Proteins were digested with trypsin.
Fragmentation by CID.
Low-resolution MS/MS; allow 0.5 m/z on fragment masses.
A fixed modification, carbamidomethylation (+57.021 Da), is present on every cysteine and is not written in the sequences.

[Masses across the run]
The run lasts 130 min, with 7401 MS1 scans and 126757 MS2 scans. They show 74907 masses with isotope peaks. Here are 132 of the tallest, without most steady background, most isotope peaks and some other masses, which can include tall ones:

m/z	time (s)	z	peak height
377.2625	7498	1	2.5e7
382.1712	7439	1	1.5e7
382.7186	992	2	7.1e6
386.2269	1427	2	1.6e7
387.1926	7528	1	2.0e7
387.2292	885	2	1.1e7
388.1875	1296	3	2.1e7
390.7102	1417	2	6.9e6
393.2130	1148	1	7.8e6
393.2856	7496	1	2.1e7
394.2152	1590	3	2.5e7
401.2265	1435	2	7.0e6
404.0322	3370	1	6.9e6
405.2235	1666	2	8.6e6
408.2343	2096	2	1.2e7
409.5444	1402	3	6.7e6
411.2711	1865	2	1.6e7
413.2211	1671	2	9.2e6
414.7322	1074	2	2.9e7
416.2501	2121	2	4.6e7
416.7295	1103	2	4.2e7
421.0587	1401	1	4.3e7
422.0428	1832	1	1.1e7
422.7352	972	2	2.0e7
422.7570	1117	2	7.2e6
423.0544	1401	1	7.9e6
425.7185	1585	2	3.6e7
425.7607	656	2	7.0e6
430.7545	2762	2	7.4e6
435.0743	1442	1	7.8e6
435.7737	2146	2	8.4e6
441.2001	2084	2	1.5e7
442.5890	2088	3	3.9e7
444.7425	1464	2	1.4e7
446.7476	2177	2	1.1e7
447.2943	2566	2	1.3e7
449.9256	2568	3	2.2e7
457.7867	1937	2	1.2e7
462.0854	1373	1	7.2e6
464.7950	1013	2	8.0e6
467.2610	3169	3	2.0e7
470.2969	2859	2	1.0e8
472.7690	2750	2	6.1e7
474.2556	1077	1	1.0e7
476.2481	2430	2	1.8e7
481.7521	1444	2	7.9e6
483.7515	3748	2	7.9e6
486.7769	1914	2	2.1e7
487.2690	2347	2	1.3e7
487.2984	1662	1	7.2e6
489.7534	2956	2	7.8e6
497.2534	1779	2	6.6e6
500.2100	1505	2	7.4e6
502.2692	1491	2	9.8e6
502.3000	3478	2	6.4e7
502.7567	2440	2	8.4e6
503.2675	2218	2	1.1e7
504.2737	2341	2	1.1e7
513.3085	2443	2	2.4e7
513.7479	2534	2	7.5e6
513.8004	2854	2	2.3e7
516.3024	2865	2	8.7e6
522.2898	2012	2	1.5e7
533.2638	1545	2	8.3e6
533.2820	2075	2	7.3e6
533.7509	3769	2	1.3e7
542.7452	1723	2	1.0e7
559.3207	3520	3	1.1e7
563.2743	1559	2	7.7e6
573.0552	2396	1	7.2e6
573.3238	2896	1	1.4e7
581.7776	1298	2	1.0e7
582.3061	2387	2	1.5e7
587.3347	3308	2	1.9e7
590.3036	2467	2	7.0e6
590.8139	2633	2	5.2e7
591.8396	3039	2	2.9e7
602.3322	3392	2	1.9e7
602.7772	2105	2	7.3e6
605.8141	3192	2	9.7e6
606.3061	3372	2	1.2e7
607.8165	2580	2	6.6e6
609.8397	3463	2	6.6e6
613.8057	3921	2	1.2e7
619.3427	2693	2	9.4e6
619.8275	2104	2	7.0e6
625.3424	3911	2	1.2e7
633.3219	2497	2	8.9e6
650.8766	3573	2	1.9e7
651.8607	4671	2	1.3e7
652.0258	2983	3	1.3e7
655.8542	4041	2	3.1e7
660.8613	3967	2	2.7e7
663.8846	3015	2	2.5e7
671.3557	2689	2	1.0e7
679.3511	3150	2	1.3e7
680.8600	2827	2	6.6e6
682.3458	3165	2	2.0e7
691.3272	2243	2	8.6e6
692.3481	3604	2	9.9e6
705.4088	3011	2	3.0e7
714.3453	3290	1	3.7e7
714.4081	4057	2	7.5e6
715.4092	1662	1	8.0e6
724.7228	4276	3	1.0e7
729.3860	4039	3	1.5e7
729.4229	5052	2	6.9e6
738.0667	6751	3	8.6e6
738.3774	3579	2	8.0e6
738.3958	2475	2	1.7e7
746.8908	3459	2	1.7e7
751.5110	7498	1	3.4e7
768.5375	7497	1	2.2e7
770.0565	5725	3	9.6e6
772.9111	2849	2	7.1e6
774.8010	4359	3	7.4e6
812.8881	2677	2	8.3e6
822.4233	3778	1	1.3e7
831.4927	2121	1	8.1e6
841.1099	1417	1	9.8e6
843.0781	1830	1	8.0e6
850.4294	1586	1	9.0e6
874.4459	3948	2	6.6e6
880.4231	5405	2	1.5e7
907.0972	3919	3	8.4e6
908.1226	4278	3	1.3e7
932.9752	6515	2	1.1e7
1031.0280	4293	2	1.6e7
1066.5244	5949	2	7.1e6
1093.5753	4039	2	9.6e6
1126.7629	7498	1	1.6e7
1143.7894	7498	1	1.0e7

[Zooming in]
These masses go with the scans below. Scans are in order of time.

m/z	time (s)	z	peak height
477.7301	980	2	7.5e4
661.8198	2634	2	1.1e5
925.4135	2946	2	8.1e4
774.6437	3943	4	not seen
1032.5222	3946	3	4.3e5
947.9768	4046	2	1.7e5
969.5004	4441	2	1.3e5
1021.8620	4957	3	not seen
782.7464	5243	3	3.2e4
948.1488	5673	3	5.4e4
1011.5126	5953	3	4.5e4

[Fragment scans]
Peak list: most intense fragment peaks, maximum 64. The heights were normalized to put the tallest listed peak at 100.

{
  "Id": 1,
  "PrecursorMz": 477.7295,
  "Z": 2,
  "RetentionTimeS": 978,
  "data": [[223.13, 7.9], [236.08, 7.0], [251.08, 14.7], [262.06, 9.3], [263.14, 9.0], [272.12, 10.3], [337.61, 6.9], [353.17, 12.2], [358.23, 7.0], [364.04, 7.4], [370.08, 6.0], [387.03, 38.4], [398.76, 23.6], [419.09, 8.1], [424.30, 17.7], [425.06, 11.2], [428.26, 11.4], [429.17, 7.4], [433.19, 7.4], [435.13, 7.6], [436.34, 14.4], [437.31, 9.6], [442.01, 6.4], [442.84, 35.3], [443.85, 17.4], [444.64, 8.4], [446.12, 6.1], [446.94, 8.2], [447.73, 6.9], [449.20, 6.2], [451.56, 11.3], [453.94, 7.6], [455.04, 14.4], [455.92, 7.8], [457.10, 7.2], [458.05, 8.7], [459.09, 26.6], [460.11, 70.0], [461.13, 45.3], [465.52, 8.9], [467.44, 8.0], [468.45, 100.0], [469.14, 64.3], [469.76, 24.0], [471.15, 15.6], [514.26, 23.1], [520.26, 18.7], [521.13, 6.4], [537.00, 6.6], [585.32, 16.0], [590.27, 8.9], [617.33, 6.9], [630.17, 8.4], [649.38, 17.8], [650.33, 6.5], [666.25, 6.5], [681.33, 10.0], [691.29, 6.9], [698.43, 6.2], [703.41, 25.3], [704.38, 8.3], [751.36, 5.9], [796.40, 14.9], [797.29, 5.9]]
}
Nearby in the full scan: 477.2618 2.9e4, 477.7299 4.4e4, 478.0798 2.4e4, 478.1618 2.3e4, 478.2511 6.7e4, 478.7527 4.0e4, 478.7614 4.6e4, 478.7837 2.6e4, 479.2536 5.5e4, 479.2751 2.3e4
Annotation: 419.09 is y4, 520.26 is y5, 649.38 is y6, 796.40 is y7, 398.76 is y7++, 435.13 is b4, 751.36 is b7, 468.45 is parent-H2O++, 521.13 is y5 13C, 650.33 is y6 13C, 797.29 is y7 13C
ID: TGFETSQGK - 0.75

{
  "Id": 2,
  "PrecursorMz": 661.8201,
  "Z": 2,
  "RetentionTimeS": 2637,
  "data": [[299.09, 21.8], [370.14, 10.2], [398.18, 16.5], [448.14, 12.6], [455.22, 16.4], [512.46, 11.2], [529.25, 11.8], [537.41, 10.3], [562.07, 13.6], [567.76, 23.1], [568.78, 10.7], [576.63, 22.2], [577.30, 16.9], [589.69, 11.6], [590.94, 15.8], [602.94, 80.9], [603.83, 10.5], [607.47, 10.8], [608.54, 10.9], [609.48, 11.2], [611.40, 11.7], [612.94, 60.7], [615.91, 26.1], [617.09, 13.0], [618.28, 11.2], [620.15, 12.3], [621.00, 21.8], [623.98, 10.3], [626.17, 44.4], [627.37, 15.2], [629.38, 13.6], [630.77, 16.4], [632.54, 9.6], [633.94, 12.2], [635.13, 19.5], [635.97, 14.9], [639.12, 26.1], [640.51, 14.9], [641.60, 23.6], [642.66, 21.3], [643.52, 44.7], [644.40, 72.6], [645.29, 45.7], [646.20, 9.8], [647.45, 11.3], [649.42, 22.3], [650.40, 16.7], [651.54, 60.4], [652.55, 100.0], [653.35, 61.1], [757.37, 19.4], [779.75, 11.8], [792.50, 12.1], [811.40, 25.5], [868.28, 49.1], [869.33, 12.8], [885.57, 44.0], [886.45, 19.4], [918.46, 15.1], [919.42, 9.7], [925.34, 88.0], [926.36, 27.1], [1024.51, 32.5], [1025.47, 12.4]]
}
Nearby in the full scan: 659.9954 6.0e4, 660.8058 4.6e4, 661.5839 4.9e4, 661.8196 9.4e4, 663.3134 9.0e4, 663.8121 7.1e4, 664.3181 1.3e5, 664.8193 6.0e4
Annotation: 448.14 is y4, 577.30 is y5, 811.40 is y7, 868.28 is y8, 925.34 is y9, 1024.51 is y10, 299.09 is b3, 398.18 is b4, 455.22 is b5, 370.14 is a4, 652.55 is parent-H2O++, 869.33 is y8 13C, 926.36 is y9 13C, 1025.47 is y10 13C
ID: GLQVGGFSEDASR - 0.99

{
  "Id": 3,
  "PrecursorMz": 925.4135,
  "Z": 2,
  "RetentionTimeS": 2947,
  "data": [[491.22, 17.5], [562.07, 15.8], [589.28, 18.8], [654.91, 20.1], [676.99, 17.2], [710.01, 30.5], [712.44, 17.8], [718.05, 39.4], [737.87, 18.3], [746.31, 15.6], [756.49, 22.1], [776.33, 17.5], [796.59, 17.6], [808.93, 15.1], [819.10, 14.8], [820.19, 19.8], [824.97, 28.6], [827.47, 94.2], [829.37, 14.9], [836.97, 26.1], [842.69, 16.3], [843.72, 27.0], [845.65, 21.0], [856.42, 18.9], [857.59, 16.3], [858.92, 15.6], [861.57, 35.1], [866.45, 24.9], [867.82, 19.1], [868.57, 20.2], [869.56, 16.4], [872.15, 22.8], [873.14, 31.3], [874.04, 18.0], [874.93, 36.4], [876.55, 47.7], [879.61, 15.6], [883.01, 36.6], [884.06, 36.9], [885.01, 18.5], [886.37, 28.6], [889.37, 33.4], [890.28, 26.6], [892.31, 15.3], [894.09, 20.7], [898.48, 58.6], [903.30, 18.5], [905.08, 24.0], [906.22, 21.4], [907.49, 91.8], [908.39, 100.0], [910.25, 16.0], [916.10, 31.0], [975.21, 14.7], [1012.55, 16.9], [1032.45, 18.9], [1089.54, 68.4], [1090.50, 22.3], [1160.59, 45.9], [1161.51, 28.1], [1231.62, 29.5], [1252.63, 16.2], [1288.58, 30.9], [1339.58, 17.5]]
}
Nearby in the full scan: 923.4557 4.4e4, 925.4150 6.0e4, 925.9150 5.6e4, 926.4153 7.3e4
Annotation: 589.28 is y5, 1032.45 is y10, 1089.54 is y11, 1160.59 is y12, 1231.62 is y13, 1288.58 is y14, 737.87 is y16++, 491.22 is b4, 916.10 is parent-H2O++, 1090.50 is y11 13C, 1161.51 is y12 13C
ID: YPDDAGAAGGAESVGDELR - 0.99

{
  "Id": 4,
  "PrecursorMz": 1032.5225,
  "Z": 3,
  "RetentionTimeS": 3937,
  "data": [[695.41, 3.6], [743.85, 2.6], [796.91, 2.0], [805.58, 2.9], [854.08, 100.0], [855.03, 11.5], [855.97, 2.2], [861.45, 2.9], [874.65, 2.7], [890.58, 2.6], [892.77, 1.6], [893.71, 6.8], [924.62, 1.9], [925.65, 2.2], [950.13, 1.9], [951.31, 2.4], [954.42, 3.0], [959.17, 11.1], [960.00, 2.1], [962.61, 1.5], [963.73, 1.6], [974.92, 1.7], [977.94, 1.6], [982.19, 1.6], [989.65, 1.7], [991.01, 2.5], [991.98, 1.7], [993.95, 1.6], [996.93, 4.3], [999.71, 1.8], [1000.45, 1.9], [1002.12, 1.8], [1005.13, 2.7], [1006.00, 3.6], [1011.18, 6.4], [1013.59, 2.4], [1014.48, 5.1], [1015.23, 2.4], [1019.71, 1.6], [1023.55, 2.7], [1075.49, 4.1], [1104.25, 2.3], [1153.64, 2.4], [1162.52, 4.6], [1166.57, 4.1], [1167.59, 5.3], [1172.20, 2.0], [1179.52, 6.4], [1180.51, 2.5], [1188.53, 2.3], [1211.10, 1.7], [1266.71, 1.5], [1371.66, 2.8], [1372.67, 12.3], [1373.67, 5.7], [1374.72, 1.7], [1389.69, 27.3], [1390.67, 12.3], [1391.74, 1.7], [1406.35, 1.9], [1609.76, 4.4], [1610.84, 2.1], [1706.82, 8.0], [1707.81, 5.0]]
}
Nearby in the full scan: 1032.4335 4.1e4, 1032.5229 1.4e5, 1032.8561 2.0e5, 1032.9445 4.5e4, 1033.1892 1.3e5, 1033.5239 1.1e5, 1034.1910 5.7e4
Annotation: 1075.49 is y9, 1188.53 is y10, 1609.76 is y14, 805.58 is y14++, 1706.82 is y15, 854.08 is y15++, 959.17 is y17++, 1023.55 is y18++, 1172.20 is y21++, 1179.52 is b10, 1389.69 is b12, 695.41 is b12++, 743.85 is b13++, 890.58 is b16++, 954.42 is b17++, 1011.18 is b18++, 1104.25 is b20++, 1153.64 is b21++, 1014.48 is y18-H2O++, 1162.52 is b10-NH3, 1371.66 is b12-H2O, 1372.67 is b12-NH3, 1180.51 is b10 13C, 1373.67 is b12-NH3 13C, 1390.67 is b12 13C, 1610.84 is y14 13C, 1707.81 is y15 13C
ID: QRPLEEPEAEPLPPPVQLGEVDEEELR - 0.90

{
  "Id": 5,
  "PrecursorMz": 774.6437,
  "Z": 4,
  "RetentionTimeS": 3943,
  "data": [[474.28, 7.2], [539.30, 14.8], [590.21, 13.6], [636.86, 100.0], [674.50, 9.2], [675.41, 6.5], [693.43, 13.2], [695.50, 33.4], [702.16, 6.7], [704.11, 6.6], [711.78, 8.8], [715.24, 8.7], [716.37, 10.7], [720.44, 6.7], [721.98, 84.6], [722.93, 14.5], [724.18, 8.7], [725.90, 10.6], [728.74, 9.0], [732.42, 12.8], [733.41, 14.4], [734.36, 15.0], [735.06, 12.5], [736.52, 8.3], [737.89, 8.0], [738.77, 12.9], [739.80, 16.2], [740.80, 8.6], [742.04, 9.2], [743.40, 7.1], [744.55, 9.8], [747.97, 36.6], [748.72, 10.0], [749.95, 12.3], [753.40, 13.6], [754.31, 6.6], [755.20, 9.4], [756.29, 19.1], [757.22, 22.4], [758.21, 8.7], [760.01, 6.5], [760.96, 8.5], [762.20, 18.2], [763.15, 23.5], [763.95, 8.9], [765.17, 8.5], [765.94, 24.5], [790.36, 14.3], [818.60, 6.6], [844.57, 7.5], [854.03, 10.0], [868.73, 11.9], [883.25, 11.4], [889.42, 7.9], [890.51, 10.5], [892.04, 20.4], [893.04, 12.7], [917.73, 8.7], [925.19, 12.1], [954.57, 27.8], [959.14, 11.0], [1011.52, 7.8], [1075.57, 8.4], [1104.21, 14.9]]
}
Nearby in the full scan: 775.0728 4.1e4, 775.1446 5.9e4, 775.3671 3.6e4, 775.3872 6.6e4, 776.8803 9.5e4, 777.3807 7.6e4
Same neutral mass as scan 4, in a different charge state and at about the same time. The peaks in common include that scan's b12++, b16++, b17++, b20++, y9, y15++ and y17++.
Annotation: 790.36 is y6, 889.42 is y7, 1075.57 is y9, 757.22 is y13++, 854.03 is y15++, 959.14 is y17++, 753.40 is b6, 695.50 is b12++, 890.51 is b16++, 954.57 is b17++, 1104.21 is b20++, 747.97 is y13-H2O++, 754.31 is b6 13C
ID: QRPLEEPEAEPLPPPVQLGEVDEEELR - 0.90

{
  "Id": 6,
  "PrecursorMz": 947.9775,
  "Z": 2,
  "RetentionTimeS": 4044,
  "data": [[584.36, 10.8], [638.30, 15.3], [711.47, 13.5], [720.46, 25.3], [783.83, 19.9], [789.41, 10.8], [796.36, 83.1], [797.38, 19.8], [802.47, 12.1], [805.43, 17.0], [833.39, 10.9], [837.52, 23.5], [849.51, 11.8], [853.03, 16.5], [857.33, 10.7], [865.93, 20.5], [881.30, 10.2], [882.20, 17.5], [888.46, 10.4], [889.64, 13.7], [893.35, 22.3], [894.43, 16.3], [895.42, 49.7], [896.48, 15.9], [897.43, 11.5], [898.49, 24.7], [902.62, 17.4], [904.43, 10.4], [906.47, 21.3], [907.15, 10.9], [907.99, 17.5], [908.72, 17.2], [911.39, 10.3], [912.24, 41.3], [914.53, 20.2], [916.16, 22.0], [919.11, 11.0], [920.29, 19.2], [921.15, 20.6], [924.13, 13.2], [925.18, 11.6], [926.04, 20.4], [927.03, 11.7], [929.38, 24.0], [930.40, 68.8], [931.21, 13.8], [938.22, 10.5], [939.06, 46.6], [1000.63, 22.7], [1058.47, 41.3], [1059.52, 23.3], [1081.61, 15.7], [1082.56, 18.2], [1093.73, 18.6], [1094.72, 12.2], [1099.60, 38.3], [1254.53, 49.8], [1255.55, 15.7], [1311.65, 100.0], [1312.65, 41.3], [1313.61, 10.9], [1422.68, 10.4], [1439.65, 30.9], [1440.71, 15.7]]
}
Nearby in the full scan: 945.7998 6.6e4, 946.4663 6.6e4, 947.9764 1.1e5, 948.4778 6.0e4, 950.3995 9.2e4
Annotation: 638.30 is y5, 796.36 is y7, 895.42 is y8, 1058.47 is y9, 1254.53 is y11, 1311.65 is y12, 1439.65 is y13, 805.43 is y15++, 584.36 is b6, 837.52 is b9, 1000.63 is b10, 1099.60 is b11, 1422.68 is y13-NH3, 1081.61 is b11-H2O, 1082.56 is b11-NH3, 720.46 is y13++ or b8-H2O, 939.06 is parent-H2O++, 797.38 is y7 13C, 896.48 is y8 13C, 1059.52 is y9 13C, 1255.55 is y11 13C, 1312.65 is y12 13C, 1440.71 is y13 13C
ID: GLDGIQGPVYVGTGCVFR - 0.99

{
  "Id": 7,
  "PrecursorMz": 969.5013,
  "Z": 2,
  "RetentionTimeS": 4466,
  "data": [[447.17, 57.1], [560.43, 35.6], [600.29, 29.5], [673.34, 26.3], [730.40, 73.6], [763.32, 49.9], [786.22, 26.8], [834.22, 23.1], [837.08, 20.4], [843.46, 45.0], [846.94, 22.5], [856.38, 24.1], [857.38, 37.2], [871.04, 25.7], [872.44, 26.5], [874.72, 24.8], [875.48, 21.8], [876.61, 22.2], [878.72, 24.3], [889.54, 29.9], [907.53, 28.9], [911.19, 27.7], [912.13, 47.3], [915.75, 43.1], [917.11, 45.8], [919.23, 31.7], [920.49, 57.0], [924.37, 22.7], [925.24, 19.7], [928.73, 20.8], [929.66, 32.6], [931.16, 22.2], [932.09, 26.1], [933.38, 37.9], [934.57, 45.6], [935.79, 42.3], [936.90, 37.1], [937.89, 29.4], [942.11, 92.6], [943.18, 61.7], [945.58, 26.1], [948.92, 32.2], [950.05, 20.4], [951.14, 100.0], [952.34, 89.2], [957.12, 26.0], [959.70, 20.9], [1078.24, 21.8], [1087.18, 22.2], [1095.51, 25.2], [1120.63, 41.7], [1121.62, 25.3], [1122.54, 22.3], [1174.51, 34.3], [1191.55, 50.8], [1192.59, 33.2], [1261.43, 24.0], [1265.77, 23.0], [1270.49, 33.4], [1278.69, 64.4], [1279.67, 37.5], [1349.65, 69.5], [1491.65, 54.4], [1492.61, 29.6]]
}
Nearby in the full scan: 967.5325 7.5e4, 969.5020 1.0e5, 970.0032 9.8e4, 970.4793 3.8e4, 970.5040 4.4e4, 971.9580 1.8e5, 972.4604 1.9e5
Annotation: 447.17 is y4, 673.34 is y6, 730.40 is y7, 843.46 is y8, 1120.63 is y10, 1191.55 is y11, 1278.69 is y12, 1349.65 is y13, 1095.51 is b10, 1491.65 is b14, 1121.62 is y10 13C, 1192.59 is y11 13C, 1279.67 is y12 13C, 1492.61 is b14 13C
ID: EVVNFASANYLGLIGNEK - 0.99

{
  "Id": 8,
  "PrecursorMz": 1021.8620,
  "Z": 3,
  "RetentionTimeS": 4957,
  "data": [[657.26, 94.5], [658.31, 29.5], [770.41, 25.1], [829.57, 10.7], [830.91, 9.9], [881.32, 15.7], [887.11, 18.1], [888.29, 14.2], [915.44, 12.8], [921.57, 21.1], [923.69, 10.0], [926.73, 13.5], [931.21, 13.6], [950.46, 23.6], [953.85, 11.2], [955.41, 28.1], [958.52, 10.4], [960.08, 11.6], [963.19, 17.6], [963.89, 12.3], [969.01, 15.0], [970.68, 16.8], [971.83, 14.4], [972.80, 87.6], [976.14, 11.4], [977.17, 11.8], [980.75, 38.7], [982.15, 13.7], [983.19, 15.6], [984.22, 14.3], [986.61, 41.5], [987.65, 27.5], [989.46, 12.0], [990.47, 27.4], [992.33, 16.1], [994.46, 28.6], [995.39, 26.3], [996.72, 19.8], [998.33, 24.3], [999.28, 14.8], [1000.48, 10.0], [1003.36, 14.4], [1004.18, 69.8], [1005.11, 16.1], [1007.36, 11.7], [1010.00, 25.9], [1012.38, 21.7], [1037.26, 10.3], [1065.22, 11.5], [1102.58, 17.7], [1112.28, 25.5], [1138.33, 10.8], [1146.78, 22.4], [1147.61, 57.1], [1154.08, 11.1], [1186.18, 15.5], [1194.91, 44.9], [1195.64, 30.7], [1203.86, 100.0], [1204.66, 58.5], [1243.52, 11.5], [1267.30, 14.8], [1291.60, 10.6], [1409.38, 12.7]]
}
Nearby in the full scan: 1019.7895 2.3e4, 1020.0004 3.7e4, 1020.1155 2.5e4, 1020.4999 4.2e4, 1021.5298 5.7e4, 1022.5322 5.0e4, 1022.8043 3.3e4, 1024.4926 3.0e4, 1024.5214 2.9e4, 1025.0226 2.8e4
Annotation: 657.26 is y6, 770.41 is y7, 955.41 is y9, 1102.58 is y10, 982.15 is y18++, 887.11 is b15++, 980.75 is b17++, 1203.86 is b21++, 1409.38 is b25++, 1195.64 is b10-H2O, 658.31 is y6 13C
ID: VTVFQQPHYLANFVQSTFNALPADQVK isolated at M+1 - 0.65

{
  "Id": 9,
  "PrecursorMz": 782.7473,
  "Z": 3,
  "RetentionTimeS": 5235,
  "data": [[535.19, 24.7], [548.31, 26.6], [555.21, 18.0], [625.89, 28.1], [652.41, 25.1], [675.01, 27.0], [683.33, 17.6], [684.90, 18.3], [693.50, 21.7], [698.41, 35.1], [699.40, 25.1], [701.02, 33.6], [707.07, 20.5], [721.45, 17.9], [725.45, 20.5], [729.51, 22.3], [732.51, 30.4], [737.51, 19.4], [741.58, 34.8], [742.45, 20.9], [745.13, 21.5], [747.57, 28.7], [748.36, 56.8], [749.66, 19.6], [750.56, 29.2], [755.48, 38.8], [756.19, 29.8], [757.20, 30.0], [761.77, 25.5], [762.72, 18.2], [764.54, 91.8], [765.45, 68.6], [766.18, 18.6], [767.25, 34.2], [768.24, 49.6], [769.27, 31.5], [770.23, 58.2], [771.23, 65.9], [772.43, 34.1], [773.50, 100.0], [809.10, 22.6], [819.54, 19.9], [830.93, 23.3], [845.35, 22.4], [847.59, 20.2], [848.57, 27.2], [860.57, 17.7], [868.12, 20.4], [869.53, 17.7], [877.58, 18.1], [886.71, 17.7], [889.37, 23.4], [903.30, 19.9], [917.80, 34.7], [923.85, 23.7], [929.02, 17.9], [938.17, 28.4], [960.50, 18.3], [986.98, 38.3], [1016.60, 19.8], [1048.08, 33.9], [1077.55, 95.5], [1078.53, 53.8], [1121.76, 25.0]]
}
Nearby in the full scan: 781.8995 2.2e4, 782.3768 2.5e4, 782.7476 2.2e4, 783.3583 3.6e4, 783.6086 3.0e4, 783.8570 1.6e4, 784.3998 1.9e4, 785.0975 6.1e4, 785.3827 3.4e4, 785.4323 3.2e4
Annotation: 1077.55 is y10, 732.51 is y14++, 683.33 is b13++, 819.54 is b16++, 555.21 is b5-H2O, 1078.53 is y10 13C
ID: DNELTLVPSVSLPSNAVSLDFK isolated at M+1 - 0.35

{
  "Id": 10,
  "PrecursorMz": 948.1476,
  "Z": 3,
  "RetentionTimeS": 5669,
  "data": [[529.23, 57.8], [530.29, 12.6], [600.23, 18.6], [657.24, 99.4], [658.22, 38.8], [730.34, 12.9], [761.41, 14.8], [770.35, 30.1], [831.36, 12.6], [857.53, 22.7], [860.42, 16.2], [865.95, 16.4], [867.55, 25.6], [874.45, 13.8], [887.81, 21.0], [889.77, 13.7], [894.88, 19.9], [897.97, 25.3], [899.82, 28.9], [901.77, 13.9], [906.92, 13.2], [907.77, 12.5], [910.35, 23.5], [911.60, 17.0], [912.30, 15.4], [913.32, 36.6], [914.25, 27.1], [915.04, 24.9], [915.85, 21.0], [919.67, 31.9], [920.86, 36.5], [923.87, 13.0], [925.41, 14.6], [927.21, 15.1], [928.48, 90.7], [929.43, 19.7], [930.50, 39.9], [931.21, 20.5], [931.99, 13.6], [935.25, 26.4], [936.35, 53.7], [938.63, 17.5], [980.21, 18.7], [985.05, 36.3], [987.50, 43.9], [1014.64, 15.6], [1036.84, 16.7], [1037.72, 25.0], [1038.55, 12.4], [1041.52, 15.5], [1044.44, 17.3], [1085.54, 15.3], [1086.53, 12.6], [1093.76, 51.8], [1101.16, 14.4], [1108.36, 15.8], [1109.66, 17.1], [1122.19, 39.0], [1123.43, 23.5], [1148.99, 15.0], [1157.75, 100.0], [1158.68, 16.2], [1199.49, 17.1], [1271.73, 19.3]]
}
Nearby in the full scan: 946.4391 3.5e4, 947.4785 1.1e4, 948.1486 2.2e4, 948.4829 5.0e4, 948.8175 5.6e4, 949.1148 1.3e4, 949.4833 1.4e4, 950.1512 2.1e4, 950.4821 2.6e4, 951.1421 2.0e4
Annotation: 529.23 is y5, 600.23 is y6, 657.24 is y7, 770.35 is y8, 1085.54 is y11, 899.82 is y17++, 928.48 is y18++, 985.05 is y19++, 1041.52 is y20++, 761.41 is b7, 874.45 is b8, 987.50 is b9, 1044.44 is b10, 1093.76 is b20++, 1122.19 is b21++, 1157.75 is b22++, 1271.73 is b12 or y12, 530.29 is y5 13C, 658.22 is y7 13C, 1086.53 is y11 13C
ID: LQDAGYIIIGNIGDQWSDILGAPEGAR - 0.90

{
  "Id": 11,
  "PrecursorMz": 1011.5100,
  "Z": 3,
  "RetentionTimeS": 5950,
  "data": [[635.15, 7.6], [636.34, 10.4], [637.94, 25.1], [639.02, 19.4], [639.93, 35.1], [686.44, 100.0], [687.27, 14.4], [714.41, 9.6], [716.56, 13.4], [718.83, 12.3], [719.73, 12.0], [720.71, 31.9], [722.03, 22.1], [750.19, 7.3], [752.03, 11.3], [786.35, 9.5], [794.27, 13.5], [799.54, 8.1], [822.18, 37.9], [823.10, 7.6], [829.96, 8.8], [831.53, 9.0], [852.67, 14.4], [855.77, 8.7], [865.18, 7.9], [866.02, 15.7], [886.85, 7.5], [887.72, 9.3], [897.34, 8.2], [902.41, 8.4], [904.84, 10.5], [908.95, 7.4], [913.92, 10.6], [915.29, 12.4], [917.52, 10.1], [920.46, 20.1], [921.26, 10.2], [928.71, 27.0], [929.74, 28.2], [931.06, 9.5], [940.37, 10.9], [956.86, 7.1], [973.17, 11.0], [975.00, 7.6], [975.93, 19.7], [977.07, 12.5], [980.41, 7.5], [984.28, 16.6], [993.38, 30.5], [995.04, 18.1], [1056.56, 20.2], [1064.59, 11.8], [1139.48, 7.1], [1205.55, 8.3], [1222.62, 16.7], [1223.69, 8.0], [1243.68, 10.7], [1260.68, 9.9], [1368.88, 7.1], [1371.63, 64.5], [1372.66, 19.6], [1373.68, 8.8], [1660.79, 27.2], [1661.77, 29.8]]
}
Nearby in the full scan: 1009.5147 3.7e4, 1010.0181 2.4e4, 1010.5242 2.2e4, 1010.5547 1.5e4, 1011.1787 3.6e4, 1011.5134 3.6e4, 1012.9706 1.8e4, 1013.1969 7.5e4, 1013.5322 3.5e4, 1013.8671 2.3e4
Annotation: 750.19 is y6, 1064.59 is y8, 637.94 is y10++, 1371.63 is y11, 686.44 is y11++, 722.03 is y12++, 794.27 is y14++, 886.85 is y16++, 1056.56 is y19++, 1243.68 is y23++, 716.56 is b7, 920.46 is b9, 752.03 is b15++, 1660.79 is b17, 902.41 is b9-H2O, 714.41 is b14-H2O++, 786.35 is b16-H2O++, 822.18 is b17-H2O++, 921.26 is b9 13C, 1372.66 is y11 13C, 1661.77 is b17 13C
ID: FDGILGLGFPEISVGSAPPIWQSMQEQK isolated at M+1 - 0.50

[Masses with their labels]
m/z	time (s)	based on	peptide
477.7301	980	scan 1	TGFETSQGK (uncertain)
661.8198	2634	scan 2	GLQVGGFSEDASR
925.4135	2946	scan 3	YPDDAGAAGGAESVGDELR
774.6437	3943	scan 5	QRPLEEPEAEPLPPPVQLGEVDEEELR
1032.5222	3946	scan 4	QRPLEEPEAEPLPPPVQLGEVDEEELR
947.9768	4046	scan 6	GLDGIQGPVYVGTGCVFR
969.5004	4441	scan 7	EVVNFASANYLGLIGNEK
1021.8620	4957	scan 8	VTVFQQPHYLANFVQSTFNALPADQVK isolated at M+1 (uncertain)
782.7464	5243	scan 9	DNELTLVPSVSLPSNAVSLDFK isolated at M+1 (only a guess)
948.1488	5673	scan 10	LQDAGYIIIGNIGDQWSDILGAPEGAR
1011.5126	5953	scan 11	FDGILGLGFPEISVGSAPPIWQSMQEQK isolated at M+1 (only a guess)